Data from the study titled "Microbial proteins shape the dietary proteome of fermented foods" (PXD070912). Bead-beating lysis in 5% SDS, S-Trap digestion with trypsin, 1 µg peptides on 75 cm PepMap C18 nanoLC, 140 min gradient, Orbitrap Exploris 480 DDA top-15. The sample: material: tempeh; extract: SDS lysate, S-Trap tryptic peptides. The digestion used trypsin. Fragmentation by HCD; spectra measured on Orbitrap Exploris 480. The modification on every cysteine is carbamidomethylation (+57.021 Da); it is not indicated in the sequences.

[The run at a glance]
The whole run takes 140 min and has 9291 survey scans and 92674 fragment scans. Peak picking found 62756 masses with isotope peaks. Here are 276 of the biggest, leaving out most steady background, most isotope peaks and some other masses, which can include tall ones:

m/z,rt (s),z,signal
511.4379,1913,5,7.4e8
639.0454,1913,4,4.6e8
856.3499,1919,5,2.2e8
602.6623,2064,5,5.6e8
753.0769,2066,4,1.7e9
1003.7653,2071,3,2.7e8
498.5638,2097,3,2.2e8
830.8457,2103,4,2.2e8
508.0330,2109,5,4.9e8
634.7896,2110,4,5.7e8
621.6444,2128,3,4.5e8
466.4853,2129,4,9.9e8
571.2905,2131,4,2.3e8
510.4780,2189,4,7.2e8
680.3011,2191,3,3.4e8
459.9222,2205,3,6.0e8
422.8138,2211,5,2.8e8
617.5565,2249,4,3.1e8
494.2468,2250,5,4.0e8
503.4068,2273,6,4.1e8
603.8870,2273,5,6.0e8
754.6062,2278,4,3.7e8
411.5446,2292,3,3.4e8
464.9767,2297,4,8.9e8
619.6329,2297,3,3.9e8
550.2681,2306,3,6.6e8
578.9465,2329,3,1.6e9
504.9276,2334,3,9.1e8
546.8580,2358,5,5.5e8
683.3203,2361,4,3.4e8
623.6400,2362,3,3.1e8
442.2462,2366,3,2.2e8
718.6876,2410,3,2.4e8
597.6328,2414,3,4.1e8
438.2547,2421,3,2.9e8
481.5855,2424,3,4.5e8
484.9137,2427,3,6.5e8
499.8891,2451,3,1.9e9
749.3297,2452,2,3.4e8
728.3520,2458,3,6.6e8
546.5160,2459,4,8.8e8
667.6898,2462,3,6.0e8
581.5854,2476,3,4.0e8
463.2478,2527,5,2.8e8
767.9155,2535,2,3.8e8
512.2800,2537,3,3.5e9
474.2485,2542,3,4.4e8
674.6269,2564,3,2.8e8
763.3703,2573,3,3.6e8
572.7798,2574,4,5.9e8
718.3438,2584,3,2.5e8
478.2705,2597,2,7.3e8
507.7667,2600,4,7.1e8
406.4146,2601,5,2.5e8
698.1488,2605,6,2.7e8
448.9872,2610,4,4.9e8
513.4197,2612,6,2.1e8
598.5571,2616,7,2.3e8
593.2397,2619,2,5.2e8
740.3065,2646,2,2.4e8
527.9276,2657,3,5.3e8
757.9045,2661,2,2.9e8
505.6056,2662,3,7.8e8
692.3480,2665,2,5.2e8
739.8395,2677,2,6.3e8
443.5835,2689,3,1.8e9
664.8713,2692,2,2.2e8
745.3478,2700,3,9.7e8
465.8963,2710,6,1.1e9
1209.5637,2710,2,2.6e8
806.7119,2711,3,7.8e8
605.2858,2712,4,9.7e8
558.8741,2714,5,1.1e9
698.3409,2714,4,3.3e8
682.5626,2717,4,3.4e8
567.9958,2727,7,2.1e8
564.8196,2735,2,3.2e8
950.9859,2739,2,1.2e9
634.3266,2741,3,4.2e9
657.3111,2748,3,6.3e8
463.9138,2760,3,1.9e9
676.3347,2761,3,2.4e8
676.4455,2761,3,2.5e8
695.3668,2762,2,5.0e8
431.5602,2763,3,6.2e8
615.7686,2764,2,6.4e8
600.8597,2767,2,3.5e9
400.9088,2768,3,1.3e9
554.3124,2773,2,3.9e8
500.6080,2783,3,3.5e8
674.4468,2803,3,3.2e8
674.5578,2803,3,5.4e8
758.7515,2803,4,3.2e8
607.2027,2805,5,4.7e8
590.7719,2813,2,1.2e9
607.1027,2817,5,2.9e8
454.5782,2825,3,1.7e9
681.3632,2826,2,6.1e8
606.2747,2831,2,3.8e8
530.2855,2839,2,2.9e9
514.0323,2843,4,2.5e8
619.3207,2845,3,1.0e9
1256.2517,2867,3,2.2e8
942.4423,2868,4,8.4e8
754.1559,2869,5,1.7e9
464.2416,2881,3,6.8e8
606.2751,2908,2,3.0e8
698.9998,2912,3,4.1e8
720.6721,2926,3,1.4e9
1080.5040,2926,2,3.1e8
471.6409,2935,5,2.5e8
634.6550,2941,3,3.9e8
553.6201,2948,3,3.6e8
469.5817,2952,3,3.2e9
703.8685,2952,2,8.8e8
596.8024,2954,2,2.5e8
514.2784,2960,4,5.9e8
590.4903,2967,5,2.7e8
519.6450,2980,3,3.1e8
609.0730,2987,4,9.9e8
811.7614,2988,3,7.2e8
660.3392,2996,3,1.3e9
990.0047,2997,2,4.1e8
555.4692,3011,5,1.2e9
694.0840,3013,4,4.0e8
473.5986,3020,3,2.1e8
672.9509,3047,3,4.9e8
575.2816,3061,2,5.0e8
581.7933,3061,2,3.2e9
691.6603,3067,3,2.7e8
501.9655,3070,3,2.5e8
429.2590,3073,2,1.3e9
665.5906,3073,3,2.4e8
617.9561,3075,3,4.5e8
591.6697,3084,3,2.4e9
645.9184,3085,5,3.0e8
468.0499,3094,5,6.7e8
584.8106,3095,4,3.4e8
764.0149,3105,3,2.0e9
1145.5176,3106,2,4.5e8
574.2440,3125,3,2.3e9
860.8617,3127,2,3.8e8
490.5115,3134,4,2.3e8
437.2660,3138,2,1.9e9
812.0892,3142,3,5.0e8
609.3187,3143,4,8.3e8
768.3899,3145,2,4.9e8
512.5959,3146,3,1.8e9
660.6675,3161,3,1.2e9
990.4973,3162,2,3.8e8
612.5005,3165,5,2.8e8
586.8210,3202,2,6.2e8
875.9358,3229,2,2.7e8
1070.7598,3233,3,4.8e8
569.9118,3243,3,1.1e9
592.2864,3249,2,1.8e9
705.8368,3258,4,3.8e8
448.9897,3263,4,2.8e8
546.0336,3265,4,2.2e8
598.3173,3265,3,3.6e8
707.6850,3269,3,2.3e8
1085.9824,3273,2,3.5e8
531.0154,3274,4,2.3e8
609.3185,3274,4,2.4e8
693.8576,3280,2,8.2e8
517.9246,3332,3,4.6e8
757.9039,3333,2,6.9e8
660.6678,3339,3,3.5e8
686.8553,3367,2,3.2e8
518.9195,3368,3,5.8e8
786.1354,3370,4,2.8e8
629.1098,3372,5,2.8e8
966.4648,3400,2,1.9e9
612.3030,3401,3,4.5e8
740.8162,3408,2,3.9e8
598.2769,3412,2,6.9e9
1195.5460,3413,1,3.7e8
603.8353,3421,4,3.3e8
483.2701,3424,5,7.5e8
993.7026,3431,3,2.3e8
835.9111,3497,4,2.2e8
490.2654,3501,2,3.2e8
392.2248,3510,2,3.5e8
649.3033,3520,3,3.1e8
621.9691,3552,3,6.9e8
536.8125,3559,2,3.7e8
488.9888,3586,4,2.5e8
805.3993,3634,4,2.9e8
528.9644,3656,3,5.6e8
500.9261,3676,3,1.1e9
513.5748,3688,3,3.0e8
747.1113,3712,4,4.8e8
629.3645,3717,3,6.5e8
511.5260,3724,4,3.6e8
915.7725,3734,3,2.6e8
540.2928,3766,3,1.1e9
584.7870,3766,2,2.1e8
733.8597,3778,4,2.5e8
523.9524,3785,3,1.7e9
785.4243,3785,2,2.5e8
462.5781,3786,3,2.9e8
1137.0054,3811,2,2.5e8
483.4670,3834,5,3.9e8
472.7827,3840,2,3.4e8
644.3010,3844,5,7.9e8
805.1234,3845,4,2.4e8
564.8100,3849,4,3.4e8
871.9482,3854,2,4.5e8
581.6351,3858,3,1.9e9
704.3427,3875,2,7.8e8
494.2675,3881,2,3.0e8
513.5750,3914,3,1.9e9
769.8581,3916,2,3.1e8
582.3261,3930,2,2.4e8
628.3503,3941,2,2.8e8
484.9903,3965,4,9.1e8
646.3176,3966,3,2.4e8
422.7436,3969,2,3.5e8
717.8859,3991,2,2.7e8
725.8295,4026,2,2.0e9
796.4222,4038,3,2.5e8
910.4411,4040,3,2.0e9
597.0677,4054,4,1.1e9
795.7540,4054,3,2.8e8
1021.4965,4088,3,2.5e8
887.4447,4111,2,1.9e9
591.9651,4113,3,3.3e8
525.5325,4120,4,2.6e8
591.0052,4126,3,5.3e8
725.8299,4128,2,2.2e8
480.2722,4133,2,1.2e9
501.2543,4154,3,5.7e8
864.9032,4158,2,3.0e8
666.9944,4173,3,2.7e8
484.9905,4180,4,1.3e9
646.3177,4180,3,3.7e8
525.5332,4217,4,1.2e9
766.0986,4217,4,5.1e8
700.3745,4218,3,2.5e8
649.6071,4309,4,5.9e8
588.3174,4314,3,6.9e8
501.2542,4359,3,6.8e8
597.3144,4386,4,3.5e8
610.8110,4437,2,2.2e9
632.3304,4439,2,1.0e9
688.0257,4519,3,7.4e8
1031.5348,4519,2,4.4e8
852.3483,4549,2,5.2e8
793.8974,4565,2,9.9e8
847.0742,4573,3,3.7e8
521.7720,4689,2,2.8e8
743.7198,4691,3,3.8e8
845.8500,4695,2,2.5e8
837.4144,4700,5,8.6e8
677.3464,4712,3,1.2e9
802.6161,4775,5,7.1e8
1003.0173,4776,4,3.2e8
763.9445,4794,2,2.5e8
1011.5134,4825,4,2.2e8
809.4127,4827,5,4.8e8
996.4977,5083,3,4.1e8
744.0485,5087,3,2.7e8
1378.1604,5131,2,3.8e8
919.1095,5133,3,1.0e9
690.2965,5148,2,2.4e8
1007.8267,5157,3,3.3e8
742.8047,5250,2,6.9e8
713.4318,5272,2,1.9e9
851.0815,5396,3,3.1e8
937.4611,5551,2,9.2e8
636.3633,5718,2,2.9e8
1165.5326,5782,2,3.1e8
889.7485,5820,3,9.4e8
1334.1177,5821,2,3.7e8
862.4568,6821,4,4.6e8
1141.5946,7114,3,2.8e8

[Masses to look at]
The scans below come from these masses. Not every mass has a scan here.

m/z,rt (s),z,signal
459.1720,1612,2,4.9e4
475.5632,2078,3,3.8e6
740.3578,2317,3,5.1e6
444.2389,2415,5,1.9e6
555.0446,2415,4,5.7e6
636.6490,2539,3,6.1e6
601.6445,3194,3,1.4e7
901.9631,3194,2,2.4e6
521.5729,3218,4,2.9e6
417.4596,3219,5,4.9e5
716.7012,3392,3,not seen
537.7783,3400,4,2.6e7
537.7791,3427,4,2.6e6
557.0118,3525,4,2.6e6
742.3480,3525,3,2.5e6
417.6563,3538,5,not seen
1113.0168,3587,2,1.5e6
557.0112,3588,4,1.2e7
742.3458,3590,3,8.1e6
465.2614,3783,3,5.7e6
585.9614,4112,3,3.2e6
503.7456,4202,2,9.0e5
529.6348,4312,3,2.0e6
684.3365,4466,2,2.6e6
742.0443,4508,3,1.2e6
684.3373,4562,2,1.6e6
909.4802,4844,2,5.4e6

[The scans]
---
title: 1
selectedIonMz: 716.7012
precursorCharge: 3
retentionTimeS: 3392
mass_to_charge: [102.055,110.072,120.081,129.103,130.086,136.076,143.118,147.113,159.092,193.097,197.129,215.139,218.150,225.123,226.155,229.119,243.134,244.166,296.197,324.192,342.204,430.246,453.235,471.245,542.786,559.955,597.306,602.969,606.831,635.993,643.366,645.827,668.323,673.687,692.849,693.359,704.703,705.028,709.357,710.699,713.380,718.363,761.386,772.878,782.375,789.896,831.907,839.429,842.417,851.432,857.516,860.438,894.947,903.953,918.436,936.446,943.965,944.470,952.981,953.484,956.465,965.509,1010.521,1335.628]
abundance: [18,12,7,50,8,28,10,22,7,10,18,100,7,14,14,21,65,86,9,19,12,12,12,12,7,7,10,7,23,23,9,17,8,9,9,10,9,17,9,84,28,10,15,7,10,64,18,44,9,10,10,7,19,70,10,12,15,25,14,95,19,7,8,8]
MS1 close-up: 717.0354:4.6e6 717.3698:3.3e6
Proposed peptide: ELVEVGHGDKKNEPWWPK [99%]
Fragment assignments: a1 = 102.055, imm H = 110.072, y1-H2O = 129.103, y1-NH3 = 130.086, y1 = 147.113, imm W = 159.092, a2 = 215.139, b2-H2O = 225.123, y2-H2O = 226.155, VE internal = 229.119, b2 = 243.134, y2 = 244.166, b3-H2O = 324.192, b3 = 342.204, y3 = 430.246, b4-H2O = 453.235, b4 = 471.245, y8²⁺ = 542.786, y15³⁺ = 602.969, y9²⁺ = 606.831, y16³⁺ = 635.993, y17³⁺ = 673.687, y11²⁺ = 692.849, b13-H2O²⁺ = 709.357, prec-H2O³⁺ = 710.699, y5 = 713.380, b13²⁺ = 718.363, y12²⁺ = 761.386, y13²⁺ = 789.896, y14²⁺ = 839.429, y6 = 842.417, y15-H2O²⁺ = 894.947, y15²⁺ = 903.953, b9-H2O = 918.436, b9 = 936.446, b16-H2O²⁺ = 943.965, b16-H2O²⁺ isotope = 944.470, y16²⁺ = 953.484, y7 = 956.465

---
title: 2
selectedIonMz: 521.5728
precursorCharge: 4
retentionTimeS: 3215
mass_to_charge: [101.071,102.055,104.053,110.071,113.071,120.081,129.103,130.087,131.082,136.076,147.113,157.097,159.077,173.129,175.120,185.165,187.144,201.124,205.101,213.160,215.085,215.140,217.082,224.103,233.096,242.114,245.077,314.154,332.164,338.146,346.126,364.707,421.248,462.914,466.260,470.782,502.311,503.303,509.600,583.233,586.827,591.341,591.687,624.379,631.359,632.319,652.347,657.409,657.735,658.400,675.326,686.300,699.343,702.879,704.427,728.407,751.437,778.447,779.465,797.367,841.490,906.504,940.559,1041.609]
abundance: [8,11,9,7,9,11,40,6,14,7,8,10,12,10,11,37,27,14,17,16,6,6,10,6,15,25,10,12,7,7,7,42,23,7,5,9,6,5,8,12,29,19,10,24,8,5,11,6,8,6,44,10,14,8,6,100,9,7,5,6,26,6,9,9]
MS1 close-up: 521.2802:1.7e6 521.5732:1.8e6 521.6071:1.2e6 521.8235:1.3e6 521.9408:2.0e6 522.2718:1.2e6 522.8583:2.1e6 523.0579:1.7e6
Proposed peptide: LVVSKNKPLVVQFQKLDK [90%]
Fragment assignments: imm Q = 101.071, imm F = 120.081, y1-H2O = 129.103, y1-NH3 = 130.087, y1 = 147.113, a2 = 185.165, b2 = 213.160, y16³⁺ = 624.379, y17³⁺ = 657.409, y6 = 778.447, y7 = 906.504
Likely co-fragmented peptide: GTTMMTVLPEQAKR [z=3] - b2 = 159.077, y1 = 175.120, y4 = 502.311, y6 = 728.407, y7 = 841.490, y8 = 940.559, y9 = 1041.609

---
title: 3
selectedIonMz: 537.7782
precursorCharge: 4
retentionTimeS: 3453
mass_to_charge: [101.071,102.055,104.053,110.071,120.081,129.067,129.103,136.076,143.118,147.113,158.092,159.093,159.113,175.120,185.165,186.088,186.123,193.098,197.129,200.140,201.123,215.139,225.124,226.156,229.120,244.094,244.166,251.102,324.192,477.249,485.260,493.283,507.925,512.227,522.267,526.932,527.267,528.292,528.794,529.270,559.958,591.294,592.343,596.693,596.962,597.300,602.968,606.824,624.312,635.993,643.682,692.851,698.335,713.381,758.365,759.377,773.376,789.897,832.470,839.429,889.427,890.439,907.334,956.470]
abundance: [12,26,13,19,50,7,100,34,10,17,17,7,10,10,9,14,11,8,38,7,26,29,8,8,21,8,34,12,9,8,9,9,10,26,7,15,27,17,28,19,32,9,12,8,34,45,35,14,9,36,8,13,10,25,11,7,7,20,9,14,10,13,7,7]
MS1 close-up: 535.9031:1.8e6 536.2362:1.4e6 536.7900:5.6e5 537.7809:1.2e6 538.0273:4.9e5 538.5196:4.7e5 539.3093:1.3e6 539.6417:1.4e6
The same neutral mass as scan 1, at another charge. The peaks in common include scan 1's y5, y7, y9²⁺, y11²⁺, y13²⁺, y14²⁺, y15³⁺ and y16³⁺.
Proposed peptide: ELVEVGHGDKKNEPWWPK [99%]
Fragment assignments: a1 = 102.055, imm H = 110.071, y1-H2O = 129.103, y1 = 147.113, imm W = 159.093, a2 = 215.139, b2-H2O = 225.124, y2-H2O = 226.156, y2 = 244.166, b3-H2O = 324.192, y16⁴⁺ = 477.249, y12³⁺ = 507.925, y13³⁺ = 526.932, y13³⁺ isotope = 527.267, y14³⁺ = 559.958, y15³⁺ = 602.968, y9²⁺ = 606.824, y16³⁺ = 635.993, y11²⁺ = 692.851, y5 = 713.381, y13²⁺ = 789.897, y14²⁺ = 839.429, y7 = 956.470

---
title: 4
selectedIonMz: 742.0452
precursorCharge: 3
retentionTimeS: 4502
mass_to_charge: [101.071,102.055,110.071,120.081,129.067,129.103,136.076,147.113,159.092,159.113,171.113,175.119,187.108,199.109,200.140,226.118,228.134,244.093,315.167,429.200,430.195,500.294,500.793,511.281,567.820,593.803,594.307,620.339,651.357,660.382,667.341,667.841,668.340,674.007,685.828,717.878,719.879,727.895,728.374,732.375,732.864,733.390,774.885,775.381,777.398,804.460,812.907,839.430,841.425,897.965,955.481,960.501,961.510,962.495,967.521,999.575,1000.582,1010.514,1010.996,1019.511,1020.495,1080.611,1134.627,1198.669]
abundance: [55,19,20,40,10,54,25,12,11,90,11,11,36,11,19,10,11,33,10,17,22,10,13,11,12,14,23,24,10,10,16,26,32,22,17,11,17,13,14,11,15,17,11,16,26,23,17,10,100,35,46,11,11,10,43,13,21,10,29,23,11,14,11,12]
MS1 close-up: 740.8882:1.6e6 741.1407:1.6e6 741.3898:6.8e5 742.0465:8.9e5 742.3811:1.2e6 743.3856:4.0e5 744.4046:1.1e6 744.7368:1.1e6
Proposed peptide: SVQDLGADTEQIYAITDRTK [99%]
Fragment assignments: imm Q = 101.071, imm E = 102.055, GA internal = 129.067, y1-H2O = 129.103, imm Y = 136.076, y1 = 147.113, a2 = 159.113, LG internal = 171.113, b2 = 187.108, VQ-CO internal = 200.140, VQ internal = 228.134, QD internal = 244.093, b3 = 315.167, b4 = 430.195, y5 = 620.339, y12²⁺ = 719.879, y13²⁺ = 777.398, y7 = 804.460, y14²⁺ = 812.907, y15²⁺ = 841.425, y16²⁺ = 897.965, y17²⁺ = 955.481, y8 = 967.521, y18-H2O²⁺ = 1010.514, y18-NH3²⁺ = 1010.996, y18²⁺ = 1019.511, y9 = 1080.611

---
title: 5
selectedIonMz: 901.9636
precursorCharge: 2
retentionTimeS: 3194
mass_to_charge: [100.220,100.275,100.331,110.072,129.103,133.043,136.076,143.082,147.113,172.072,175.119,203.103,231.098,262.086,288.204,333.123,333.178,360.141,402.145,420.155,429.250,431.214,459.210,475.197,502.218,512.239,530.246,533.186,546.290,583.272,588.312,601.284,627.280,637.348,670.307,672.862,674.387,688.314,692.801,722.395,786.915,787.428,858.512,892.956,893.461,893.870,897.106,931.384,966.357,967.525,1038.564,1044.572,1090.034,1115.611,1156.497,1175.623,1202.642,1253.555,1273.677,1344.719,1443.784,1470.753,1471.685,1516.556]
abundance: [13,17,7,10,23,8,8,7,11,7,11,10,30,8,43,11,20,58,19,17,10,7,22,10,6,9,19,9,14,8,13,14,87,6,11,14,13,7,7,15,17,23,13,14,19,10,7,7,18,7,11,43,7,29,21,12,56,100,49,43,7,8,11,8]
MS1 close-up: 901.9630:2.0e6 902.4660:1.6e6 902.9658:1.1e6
Proposed peptide: TEEVAASAGEALKNVGEK [99%]
Fragment assignments: y1-H2O = 129.103, AA internal = 143.082, y1 = 147.113, a2 = 203.103, b2 = 231.098, y3 = 333.178, b3 = 360.141, a4 = 431.214, b4 = 459.210, b5-H2O = 512.239, b5 = 530.246, y5 = 546.290, b6-H2O = 583.272, b6 = 601.284, y13²⁺ = 637.348, b7-H2O = 670.307, y14²⁺ = 672.862, y6 = 674.387, b7 = 688.314, y15²⁺ = 722.395, y16²⁺ = 786.915, y8 = 858.512, prec-H2O²⁺ = 892.956, prec-H2O²⁺ isotope = 893.461, y10 = 1044.572, y11 = 1115.611, y12 = 1202.642, y13 = 1273.677, y14 = 1344.719, y15 = 1443.784, b15 = 1470.753

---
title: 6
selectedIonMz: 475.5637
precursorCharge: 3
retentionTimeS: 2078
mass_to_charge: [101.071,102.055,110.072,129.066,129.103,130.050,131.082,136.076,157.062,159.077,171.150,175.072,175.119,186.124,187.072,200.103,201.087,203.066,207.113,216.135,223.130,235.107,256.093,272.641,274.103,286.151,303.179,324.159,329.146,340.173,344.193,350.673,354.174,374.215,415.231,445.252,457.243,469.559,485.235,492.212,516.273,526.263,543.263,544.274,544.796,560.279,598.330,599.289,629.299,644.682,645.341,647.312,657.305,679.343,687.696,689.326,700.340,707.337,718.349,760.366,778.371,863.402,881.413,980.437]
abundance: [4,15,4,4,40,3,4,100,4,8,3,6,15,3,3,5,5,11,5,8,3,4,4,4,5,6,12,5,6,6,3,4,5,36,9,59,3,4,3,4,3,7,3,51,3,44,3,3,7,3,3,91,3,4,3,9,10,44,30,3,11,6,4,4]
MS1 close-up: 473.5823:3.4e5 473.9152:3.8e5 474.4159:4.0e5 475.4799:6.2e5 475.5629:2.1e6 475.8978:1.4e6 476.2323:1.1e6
Proposed peptide: SKGAAEYASDAAQR [98%]
Fragment assignments: imm Q = 101.071, imm E = 102.055, GA internal = 129.066, AS-CO internal = 131.082, imm Y = 136.076, AS internal = 159.077, SD-CO internal = 175.072, y1 = 175.119, KG internal = 186.124, DA internal = 187.072, AQ internal = 200.103, AE internal = 201.087, SD internal = 203.066, YA-CO internal = 207.113, b2 = 216.135, y4²⁺ = 223.130, YA internal = 235.107, ASD-H2O internal = 256.093, b6²⁺ = 272.641, ASD internal = 274.103, y2-NH3 = 286.151, y2 = 303.179, y6²⁺ = 324.159, GAAE internal = 329.146, b4 = 344.193, y7-H2O²⁺ = 350.673, b7²⁺ = 354.174, y3 = 374.215, b5 = 415.231, y4 = 445.252, prec-H2O³⁺ = 469.559, b6-H2O = 526.263, b6 = 544.274, y5 = 560.279, y6-H2O = 629.299, y6 = 647.312, a7 = 679.343, b7-H2O = 689.326, y7-H2O = 700.340, b7 = 707.337, y7 = 718.349, b8-H2O = 760.366, b8 = 778.371, y8-H2O = 863.402, y8 = 881.413, b10 = 980.437

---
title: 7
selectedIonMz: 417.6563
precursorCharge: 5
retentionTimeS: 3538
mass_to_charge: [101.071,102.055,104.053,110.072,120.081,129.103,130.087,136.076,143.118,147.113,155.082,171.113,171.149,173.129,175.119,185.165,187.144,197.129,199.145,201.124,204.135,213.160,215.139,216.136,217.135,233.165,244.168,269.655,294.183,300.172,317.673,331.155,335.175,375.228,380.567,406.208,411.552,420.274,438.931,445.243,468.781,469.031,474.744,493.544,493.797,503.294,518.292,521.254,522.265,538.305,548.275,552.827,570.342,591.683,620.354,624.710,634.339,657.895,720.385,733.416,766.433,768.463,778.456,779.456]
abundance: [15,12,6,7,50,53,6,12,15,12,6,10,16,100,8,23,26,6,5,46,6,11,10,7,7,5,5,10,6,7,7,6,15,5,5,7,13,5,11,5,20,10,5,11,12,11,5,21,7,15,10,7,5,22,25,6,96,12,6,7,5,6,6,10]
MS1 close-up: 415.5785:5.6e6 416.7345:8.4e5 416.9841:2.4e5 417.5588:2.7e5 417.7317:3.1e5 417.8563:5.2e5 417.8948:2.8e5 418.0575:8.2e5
Relative to scan 2, the neutral mass is about 0.98 Da heavier. The peaks in common include scan 2's b2, y1 and y6. Shifted by that mass, divided by the ion's charge: scan 2's y16³⁺ to 624.710.
Proposed peptide: LVVSKN[Deamidated]KPLVVQFQKLDK [95%]
Fragment assignments: imm Q = 101.071, imm F = 120.081, y1-H2O = 129.103, y1-NH3 = 130.087, y1 = 147.113, a2 = 185.165, b2 = 213.160, y3 = 375.228, y11³⁺ = 438.931, y7-NH3²⁺ = 445.243, y8²⁺ = 503.294, y9²⁺ = 552.827, y15³⁺ = 591.683, y16³⁺ = 624.710, y11²⁺ = 657.895, y6 = 778.456, y13²⁺ = 779.456

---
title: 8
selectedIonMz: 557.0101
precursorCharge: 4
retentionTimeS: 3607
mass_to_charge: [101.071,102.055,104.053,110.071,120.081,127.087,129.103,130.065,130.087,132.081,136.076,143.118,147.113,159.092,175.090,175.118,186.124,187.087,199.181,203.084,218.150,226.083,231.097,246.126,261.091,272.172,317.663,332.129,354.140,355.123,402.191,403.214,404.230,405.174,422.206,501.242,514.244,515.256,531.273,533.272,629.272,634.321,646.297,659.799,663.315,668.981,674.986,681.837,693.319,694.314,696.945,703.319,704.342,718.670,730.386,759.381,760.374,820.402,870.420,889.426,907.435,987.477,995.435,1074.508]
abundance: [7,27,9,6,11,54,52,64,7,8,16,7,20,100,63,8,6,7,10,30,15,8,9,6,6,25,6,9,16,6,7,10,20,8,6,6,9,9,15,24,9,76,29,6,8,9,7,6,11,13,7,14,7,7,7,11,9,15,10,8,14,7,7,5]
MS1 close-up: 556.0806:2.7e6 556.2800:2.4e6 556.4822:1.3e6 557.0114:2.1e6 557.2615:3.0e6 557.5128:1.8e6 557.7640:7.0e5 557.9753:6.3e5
Proposed peptide: AMETGKDGKEAAESWTEWAK [99%]
Fragment assignments: imm E = 102.055, imm M = 104.053, y1-H2O = 129.103, y1-NH3 = 130.087, y1 = 147.113, imm W = 159.092, a2 = 175.090, GK internal = 186.124, b2 = 203.084, y2 = 218.150, ET internal = 231.097, ME internal = 261.091, y5²⁺ = 317.663, b3 = 332.129, y6-NH3²⁺ = 402.191, y3 = 404.230, y4 = 533.272, y5 = 634.321, b13²⁺ = 659.799, y18³⁺ = 674.986, b14-H2O²⁺ = 694.314, b14²⁺ = 703.319, y19³⁺ = 718.670, y6 = 820.402, y7-H2O = 889.426, y7 = 907.435, b18-H2O²⁺ = 995.435

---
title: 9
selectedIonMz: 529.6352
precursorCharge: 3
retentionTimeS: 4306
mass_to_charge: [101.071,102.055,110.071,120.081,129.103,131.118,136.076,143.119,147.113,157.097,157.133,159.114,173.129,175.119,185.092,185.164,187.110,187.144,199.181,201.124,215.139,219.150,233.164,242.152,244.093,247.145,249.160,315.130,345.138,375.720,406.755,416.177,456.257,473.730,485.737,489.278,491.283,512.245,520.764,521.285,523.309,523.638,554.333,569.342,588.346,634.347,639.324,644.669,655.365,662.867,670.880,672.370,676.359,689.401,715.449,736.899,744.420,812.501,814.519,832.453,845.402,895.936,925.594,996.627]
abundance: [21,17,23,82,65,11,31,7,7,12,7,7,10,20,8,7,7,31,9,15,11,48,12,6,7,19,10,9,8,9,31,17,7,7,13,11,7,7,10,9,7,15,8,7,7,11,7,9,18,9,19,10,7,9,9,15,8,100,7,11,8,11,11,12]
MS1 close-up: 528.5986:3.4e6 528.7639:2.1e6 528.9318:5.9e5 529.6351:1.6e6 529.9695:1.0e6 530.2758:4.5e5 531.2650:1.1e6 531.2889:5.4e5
Proposed peptide: VFTDQALPADLIKR [99%]
Fragment assignments: imm Q = 101.071, imm F = 120.081, y1 = 175.119, a2 = 219.150, b2 = 247.145, DQA internal = 315.130, y7²⁺ = 406.755, TDQA internal = 416.177, prec-H2O³⁺ = 523.638, y10-NH3²⁺ = 554.333, y12²⁺ = 670.880, y6 = 715.449, y13²⁺ = 744.420, y7 = 812.501, y8 = 925.594, y9 = 996.627

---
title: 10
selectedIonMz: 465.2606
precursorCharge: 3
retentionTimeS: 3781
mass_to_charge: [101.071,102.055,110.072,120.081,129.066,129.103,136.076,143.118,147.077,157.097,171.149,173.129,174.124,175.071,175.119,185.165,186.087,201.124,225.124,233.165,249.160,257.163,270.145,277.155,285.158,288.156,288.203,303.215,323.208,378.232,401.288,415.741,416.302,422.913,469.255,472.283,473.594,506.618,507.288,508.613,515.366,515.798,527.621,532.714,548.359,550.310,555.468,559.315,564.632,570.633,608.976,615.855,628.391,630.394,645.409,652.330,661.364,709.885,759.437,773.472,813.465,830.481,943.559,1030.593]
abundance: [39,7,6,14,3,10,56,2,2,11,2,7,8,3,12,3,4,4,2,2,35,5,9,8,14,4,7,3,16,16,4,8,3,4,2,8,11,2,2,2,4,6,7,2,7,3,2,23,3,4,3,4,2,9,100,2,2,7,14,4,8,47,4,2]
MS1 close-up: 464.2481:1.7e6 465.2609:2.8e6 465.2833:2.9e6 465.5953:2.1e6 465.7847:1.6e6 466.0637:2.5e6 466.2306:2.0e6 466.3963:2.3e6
Proposed peptide: YLSSIAEDVIKR [99%]
Fragment assignments: imm E = 102.055, imm Y = 136.076, y1 = 175.119, a2 = 249.160, LSS-H2O internal = 270.145, b2 = 277.155, LSS internal = 288.156, y2 = 303.215, y7²⁺ = 415.741, y3 = 416.302, y8²⁺ = 472.283, y9-NH3²⁺ = 507.288, y4 = 515.366, y9²⁺ = 515.798, y10-H2O²⁺ = 550.310, y10²⁺ = 559.315, y11²⁺ = 615.855, y5 = 630.394, y6 = 759.437, y7 = 830.481, y8 = 943.559, y9 = 1030.593

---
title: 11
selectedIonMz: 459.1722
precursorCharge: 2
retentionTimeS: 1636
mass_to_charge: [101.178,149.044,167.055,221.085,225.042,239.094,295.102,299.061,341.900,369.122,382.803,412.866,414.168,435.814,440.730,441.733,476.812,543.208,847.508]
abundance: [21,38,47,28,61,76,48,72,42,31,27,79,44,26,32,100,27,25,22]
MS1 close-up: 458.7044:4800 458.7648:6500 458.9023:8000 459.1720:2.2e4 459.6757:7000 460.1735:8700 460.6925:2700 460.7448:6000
Proposed peptide: DDSWSHNG [60%]
Fragment assignments: y4 = 414.168

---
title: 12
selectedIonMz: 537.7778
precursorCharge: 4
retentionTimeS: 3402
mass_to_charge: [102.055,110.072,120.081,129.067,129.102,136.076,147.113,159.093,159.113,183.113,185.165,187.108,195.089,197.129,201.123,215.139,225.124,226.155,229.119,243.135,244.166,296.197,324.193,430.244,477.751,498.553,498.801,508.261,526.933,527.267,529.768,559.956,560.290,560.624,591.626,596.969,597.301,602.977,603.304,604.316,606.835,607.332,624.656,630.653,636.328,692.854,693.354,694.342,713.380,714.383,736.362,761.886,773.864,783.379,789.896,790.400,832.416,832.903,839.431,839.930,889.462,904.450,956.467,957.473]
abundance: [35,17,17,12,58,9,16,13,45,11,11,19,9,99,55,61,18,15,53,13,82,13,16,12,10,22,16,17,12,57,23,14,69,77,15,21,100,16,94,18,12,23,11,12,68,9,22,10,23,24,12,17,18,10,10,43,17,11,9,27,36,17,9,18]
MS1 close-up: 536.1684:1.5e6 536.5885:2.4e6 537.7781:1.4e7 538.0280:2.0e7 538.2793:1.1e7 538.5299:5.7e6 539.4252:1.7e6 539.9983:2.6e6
Same neutral mass as scan 1, in a different charge state and at about the same time. Shared peaks include scan 1's y3, y5, y7, y9²⁺, y11²⁺, y13²⁺, y14²⁺ and y15³⁺.
Proposed peptide: ELVEVGHGDKKNEPWWPK [99%]
Fragment assignments: a1 = 102.055, imm H = 110.072, y1-H2O = 129.102, y1 = 147.113, imm W = 159.093, a2 = 215.139, b2-H2O = 225.124, y2-H2O = 226.155, b2 = 243.135, y2 = 244.166, b3-H2O = 324.193, y3 = 430.244, y13³⁺ = 526.933, y14³⁺ = 559.956, y15³⁺ = 602.977, y9²⁺ = 606.835, y11²⁺ = 692.854, y5 = 713.380, y13²⁺ = 789.896, y14²⁺ = 839.431, y7 = 956.467

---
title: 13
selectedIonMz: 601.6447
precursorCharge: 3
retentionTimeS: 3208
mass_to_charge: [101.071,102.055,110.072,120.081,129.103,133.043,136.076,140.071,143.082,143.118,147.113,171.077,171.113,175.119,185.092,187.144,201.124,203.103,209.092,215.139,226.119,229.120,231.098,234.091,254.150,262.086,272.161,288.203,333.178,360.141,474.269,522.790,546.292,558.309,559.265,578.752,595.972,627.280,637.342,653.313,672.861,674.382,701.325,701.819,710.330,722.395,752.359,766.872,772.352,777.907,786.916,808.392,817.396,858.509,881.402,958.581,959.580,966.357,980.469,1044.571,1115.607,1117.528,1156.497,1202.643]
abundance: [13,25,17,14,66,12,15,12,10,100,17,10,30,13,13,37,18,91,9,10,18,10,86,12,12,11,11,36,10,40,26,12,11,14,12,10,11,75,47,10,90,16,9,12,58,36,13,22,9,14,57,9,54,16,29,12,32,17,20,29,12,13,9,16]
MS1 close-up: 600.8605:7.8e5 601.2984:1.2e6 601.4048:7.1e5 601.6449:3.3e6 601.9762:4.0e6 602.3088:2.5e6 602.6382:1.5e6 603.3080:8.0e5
Same neutral mass as scan 5, at another charge and at about the same time. Shared peaks include that scan's y8, y10, y11, y12, y13²⁺, y14²⁺, y15²⁺ and y16²⁺.
Proposed peptide: TEEVAASAGEALKNVGEK [99%]
Fragment assignments: imm E = 102.055, y1-H2O = 129.103, y1 = 147.113, a2 = 203.103, b2 = 231.098, y3 = 333.178, b3 = 360.141, y10²⁺ = 522.790, y5 = 546.292, y11²⁺ = 558.309, prec-NH3³⁺ = 595.972, y13²⁺ = 637.342, y14²⁺ = 672.861, y6 = 674.382, y15²⁺ = 722.395, y16-H2O²⁺ = 777.907, y16²⁺ = 786.916, y8 = 858.509, y10 = 1044.571, y11 = 1115.607, y12 = 1202.643

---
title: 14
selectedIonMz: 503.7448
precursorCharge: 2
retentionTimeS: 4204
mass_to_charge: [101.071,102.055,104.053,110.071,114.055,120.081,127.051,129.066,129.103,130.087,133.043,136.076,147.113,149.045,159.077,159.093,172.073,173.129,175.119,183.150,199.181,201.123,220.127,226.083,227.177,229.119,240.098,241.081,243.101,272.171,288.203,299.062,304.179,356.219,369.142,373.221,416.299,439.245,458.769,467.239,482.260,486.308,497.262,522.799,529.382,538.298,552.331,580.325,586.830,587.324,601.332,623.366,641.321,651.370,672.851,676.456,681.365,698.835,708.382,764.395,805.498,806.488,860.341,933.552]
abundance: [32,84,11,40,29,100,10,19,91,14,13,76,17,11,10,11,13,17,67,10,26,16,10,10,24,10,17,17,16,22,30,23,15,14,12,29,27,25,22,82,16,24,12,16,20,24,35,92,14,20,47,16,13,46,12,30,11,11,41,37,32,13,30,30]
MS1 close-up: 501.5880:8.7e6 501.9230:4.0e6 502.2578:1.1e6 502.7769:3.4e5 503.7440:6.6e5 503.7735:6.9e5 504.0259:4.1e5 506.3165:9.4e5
Proposed peptide: [Acetyl]-AEYDLTPR [99%]
Fragment assignments: imm E = 102.055, b1 = 114.055, imm Y = 136.076, y1 = 175.119, b2 = 243.101, y2 = 272.171, y3 = 373.221, y4 = 486.308, y5 = 601.332, y6 = 764.395

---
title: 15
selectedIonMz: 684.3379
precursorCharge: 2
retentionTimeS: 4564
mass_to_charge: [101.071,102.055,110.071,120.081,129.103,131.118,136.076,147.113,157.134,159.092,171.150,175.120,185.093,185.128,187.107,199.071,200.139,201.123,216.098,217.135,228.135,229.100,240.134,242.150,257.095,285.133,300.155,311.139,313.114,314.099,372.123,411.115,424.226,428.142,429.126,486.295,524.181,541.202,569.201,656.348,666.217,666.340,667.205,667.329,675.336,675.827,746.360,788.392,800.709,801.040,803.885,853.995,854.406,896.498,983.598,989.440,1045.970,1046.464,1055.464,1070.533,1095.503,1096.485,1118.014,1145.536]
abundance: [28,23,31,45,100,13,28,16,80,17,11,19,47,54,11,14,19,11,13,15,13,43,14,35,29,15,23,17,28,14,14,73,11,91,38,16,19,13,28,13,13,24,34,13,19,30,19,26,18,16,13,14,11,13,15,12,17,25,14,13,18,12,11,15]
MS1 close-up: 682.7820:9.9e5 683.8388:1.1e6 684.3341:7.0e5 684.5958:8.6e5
Proposed peptide: no reliable match

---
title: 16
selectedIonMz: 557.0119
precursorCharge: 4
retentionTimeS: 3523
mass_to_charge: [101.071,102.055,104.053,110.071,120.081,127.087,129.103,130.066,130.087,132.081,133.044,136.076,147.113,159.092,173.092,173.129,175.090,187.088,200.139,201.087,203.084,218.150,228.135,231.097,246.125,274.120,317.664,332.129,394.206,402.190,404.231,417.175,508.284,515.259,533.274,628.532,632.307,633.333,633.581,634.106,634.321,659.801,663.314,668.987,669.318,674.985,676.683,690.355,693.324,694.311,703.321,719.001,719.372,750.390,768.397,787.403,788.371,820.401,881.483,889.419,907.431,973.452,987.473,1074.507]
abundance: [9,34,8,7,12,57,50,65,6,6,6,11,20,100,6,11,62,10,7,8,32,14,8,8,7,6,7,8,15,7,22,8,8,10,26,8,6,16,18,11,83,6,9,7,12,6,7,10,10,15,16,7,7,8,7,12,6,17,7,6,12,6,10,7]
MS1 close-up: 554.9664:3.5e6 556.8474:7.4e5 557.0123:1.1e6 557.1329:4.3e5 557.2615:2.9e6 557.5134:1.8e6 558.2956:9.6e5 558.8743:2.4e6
Same precursor as scan 8. The peaks in common include that scan's y2, y3, y4, y5, y5²⁺, y6, y7 and y18³⁺.
Proposed peptide: AMETGKDGKEAAESWTEWAK [90%]
Fragment assignments: imm E = 102.055, imm M = 104.053, y1-H2O = 129.103, y1-NH3 = 130.087, y1 = 147.113, imm W = 159.092, EA-CO internal = 173.092, a2 = 175.090, y2-H2O = 200.139, EA internal = 201.087, b2 = 203.084, y2 = 218.150, ET internal = 231.097, SW-CO internal = 246.125, SW internal = 274.120, y5²⁺ = 317.664, b3 = 332.129, y6-NH3²⁺ = 402.190, y3 = 404.231, WTE internal = 417.175, y4-H2O = 515.259, y4 = 533.274, y5 = 634.321, b13²⁺ = 659.801, y18³⁺ = 674.985, b14-H2O²⁺ = 694.311, b14²⁺ = 703.321, y6 = 820.401, y7-H2O = 889.419, y7 = 907.431

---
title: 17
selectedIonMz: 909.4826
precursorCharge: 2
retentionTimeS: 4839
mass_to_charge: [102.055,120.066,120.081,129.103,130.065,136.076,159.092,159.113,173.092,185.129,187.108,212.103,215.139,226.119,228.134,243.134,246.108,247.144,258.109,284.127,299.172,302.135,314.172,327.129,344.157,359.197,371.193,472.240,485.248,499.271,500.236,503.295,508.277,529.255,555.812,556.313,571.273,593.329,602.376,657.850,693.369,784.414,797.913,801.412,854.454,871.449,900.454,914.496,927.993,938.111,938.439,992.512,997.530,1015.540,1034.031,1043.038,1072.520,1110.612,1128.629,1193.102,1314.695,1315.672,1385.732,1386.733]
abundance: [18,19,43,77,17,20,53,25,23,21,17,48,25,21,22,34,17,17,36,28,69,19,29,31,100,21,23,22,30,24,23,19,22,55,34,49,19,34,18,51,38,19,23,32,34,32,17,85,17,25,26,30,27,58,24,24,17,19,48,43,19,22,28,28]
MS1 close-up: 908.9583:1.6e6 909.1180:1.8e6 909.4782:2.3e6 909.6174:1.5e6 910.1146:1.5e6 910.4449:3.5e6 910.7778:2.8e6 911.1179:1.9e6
Proposed peptide: SSAIKENAITIGEALEAT [99%]
Fragment assignments: y1-H2O = 102.055, y1 = 120.066, y2-H2O = 173.092, b3 = 246.108, GEA internal = 258.109, NAI internal = 299.172, y3-H2O = 302.135, EAL internal = 314.172, b4 = 359.197, IGEA internal = 371.193, b10-H2O²⁺ = 499.271, b10²⁺ = 508.277, b11-H2O²⁺ = 555.812, b12²⁺ = 593.329, b13²⁺ = 657.850, b14²⁺ = 693.369, b8 = 801.412, b9 = 914.496, b10-H2O = 997.530, b10 = 1015.540, b11-H2O = 1110.612, b11 = 1128.629, b13 = 1314.695, b14 = 1385.732, b14 isotope = 1386.733

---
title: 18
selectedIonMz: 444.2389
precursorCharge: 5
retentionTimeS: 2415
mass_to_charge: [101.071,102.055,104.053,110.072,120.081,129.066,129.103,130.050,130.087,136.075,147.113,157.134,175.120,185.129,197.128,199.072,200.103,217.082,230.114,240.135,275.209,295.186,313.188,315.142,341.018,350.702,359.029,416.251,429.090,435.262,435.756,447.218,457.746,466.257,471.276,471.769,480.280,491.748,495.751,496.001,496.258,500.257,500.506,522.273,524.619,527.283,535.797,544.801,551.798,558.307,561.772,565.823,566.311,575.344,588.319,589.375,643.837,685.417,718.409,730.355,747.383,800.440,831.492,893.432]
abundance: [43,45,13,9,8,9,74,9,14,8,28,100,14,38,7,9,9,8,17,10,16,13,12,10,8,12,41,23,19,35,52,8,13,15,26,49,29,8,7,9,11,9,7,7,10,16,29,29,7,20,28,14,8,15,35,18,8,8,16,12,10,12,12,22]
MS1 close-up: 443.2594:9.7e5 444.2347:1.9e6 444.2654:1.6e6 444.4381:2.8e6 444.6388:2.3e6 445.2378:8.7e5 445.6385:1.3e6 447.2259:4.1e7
Proposed peptide: ALQKIMDNQSEQLEGKEKK [99%]
Fragment assignments: imm Q = 101.071, imm E = 102.055, imm M = 104.053, y1-H2O = 129.103, y1-NH3 = 130.087, y1 = 147.113, a2 = 157.134, b2 = 185.129, y5³⁺ = 197.128, SE-H2O internal = 199.072, SE internal = 217.082, y2 = 275.209, y5²⁺ = 295.186, b3 = 313.188, y6-H2O²⁺ = 350.702, y7²⁺ = 416.251, b8²⁺ = 457.746, y8-H2O²⁺ = 471.276, y8-NH3²⁺ = 471.769, y8²⁺ = 480.280, y9-H2O²⁺ = 535.797, y9²⁺ = 544.801, y10²⁺ = 588.319, y5 = 589.375, y11-NH3²⁺ = 643.837, b6 = 685.417, y6 = 718.409, b7 = 800.440, y7 = 831.492

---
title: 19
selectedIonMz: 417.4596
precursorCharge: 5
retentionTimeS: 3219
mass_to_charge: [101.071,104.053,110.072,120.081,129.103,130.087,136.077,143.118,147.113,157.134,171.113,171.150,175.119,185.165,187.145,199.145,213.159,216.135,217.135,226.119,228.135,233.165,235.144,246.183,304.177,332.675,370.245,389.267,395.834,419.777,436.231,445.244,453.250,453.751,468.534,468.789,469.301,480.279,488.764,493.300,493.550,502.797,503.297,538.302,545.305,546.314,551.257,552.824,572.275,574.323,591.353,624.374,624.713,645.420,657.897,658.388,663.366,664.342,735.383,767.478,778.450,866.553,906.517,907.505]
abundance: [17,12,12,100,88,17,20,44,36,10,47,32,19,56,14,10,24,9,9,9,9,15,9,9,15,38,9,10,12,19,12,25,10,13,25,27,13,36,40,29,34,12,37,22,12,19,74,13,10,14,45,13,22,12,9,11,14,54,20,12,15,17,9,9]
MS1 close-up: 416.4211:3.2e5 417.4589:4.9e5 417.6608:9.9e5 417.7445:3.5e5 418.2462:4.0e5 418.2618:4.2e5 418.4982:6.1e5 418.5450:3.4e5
The same neutral mass as scan 2, in a different charge state and at about the same time. Recurring here: scan 2's b2, y1, y6, y7 and y16³⁺.
Proposed peptide: LVVSKNKPLVVQFQKLDK [99%]
Fragment assignments: imm Q = 101.071, imm F = 120.081, y1-H2O = 129.103, y1-NH3 = 130.087, y1 = 147.113, a2 = 185.165, b2 = 213.159, QKL internal = 370.245, y7-NH3²⁺ = 445.244, y7²⁺ = 453.751, y8²⁺ = 503.297, y9²⁺ = 552.824, y15³⁺ = 591.353, y16³⁺ = 624.374, y16³⁺ isotope = 624.713, y11²⁺ = 657.897, y6 = 778.450, b8 = 866.553, y7 = 906.517

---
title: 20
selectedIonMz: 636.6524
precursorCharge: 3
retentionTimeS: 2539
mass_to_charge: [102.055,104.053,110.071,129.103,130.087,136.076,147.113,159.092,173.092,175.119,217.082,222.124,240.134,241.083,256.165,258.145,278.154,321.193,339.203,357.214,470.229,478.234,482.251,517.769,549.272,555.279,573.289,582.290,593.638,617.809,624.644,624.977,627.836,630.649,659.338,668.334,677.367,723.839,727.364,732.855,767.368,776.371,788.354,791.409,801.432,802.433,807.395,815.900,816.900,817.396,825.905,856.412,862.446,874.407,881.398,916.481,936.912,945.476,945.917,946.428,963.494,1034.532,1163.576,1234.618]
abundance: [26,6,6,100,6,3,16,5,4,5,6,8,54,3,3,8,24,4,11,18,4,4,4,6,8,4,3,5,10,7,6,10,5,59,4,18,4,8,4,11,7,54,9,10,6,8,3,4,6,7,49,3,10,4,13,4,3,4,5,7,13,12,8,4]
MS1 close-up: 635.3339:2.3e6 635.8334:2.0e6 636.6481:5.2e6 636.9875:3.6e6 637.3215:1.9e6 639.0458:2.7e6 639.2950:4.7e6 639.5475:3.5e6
Proposed peptide: EKVSETAEATANKAAEMK [99%]
Fragment assignments: a1 = 102.055, imm M = 104.053, y1-H2O = 129.103, y1-NH3 = 130.087, y1 = 147.113, TA internal = 173.092, SE internal = 217.082, b2-H2O = 240.134, b2 = 258.145, y2 = 278.154, b3-H2O = 339.203, b3 = 357.214, y4 = 478.234, y9²⁺ = 482.251, y10²⁺ = 517.769, y5 = 549.272, b5-H2O = 555.279, b5 = 573.289, y11²⁺ = 582.290, y17³⁺ = 593.638, y12²⁺ = 617.809, prec-H2O³⁺ = 630.649, y13²⁺ = 668.334, y6 = 677.367, b7-H2O = 727.364, y14²⁺ = 732.855, y15-H2O²⁺ = 767.368, y15²⁺ = 776.371, y7 = 791.409, b16-NH3²⁺ = 807.395, b16²⁺ = 815.900, y16-H2O²⁺ = 816.900, y16-NH3²⁺ = 817.396, y16²⁺ = 825.905, b8-H2O = 856.412, y8 = 862.446, y9-H2O = 945.476, y9 = 963.494, y10 = 1034.532, y11 = 1163.576, y12 = 1234.618

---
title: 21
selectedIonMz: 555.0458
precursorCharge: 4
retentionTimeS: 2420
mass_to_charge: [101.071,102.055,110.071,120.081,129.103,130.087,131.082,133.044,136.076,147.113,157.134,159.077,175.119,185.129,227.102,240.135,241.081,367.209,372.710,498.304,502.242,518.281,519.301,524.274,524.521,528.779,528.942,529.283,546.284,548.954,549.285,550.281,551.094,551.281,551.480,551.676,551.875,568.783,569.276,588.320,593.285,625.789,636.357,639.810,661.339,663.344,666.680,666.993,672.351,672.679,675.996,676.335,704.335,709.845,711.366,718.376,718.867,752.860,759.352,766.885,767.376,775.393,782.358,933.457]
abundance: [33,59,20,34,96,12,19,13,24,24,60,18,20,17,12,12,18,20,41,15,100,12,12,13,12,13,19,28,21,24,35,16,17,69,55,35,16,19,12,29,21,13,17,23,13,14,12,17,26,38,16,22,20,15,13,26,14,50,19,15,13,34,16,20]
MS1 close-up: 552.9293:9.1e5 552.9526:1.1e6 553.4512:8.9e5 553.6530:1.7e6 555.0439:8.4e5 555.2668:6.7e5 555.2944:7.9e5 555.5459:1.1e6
Same neutral mass as scan 18, at another charge and at about the same time. Shared peaks include scan 18's b2, y1 and y10²⁺.
Proposed peptide: ALQKIMDNQSEQLEGKEKK [60%]
Fragment assignments: imm Q = 101.071, imm E = 102.055, y1-H2O = 129.103, y1-NH3 = 130.087, y1 = 147.113, a2 = 157.134, b2 = 185.129, y10²⁺ = 588.320, y13²⁺ = 766.885

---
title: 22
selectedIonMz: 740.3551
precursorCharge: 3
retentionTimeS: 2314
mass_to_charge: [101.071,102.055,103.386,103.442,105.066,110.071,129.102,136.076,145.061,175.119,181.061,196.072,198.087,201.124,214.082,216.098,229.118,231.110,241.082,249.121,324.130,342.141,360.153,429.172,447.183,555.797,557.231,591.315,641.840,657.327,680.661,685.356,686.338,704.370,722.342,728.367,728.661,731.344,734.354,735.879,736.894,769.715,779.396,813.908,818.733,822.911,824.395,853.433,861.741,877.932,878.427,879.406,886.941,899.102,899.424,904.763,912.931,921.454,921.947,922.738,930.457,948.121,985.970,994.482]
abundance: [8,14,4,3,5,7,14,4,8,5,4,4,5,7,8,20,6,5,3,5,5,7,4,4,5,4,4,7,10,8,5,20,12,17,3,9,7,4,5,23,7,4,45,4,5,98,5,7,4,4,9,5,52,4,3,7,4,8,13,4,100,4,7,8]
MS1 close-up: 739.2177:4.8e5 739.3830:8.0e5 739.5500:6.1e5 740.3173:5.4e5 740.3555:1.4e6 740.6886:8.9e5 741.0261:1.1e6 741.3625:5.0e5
Proposed peptide: GSSQSQSSTSTATRPGPAGMAPR [99%]
Fragment assignments: imm Q = 101.071, b2 = 145.061, y1 = 175.119, SQ-H2O internal = 198.087, b3-H2O = 214.082, SQ internal = 216.098, y4-NH3²⁺ = 229.118, b4-H2O = 342.141, b4 = 360.153, b5-H2O = 429.172, b5 = 447.183, y11²⁺ = 555.797, b6-H2O = 557.231, y12²⁺ = 591.315, y13²⁺ = 641.840, y14²⁺ = 685.356, prec-H2O³⁺ = 734.354, y15²⁺ = 735.879, y16²⁺ = 779.396, y17-H2O²⁺ = 813.908, y17²⁺ = 822.911, y9 = 853.433, y18-H2O²⁺ = 877.932, y18-NH3²⁺ = 878.427, y18²⁺ = 886.941, y19-H2O²⁺ = 921.454, y19-NH3²⁺ = 921.947, y19²⁺ = 930.457, y20-NH3²⁺ = 985.970, y20²⁺ = 994.482

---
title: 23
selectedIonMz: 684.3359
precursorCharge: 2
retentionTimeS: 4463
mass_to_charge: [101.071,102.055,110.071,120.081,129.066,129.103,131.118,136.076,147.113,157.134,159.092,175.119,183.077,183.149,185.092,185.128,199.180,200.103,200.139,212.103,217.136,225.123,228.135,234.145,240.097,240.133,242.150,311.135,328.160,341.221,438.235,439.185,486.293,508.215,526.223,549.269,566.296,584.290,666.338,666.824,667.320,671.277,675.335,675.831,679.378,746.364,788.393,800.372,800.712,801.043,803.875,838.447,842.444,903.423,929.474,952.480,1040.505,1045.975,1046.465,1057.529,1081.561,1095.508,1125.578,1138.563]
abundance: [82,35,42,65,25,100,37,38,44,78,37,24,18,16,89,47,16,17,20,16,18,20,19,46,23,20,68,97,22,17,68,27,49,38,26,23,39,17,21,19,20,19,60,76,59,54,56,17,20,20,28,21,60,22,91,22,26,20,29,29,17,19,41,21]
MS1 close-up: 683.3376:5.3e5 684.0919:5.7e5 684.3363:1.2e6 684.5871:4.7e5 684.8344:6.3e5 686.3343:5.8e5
Proposed peptide: QTWNSQHPELK [80%]
Fragment assignments: a1 = 101.071, imm E = 102.055, imm H = 110.071, y1-H2O = 129.103, y1 = 147.113, imm W = 159.092, b2-H2O = 212.103, y4 = 486.293, prec-H2O²⁺ = 675.335, prec-NH3²⁺ = 675.831, y7 = 838.447, y8 = 952.480, y9 = 1138.563

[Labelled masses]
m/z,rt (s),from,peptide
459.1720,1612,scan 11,DDSWSHNG (uncertain)
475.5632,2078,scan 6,SKGAAEYASDAAQR
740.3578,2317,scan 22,GSSQSQSSTSTATRPGPAGMAPR
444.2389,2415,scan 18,ALQKIMDNQSEQLEGKEKK
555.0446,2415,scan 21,ALQKIMDNQSEQLEGKEKK (uncertain)
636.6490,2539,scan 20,EKVSETAEATANKAAEMK
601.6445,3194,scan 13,TEEVAASAGEALKNVGEK
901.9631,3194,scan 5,TEEVAASAGEALKNVGEK
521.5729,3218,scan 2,LVVSKNKPLVVQFQKLDK
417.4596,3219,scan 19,LVVSKNKPLVVQFQKLDK
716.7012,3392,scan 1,ELVEVGHGDKKNEPWWPK
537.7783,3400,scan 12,ELVEVGHGDKKNEPWWPK
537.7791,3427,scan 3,ELVEVGHGDKKNEPWWPK
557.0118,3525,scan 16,AMETGKDGKEAAESWTEWAK
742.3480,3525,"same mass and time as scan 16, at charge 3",AMETGKDGKEAAESWTEWAK
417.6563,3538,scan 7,LVVSKN[Deamidated]KPLVVQFQKLDK
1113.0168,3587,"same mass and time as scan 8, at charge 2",AMETGKDGKEAAESWTEWAK
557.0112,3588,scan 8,AMETGKDGKEAAESWTEWAK
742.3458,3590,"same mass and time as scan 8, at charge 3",AMETGKDGKEAAESWTEWAK
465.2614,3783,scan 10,YLSSIAEDVIKR
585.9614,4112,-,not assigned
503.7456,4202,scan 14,[Acetyl]-AEYDLTPR
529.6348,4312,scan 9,VFTDQALPADLIKR
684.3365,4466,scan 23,QTWNSQHPELK (uncertain)
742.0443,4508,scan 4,SVQDLGADTEQIYAITDRTK
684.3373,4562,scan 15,not assigned
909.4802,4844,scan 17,SSAIKENAITIGEALEAT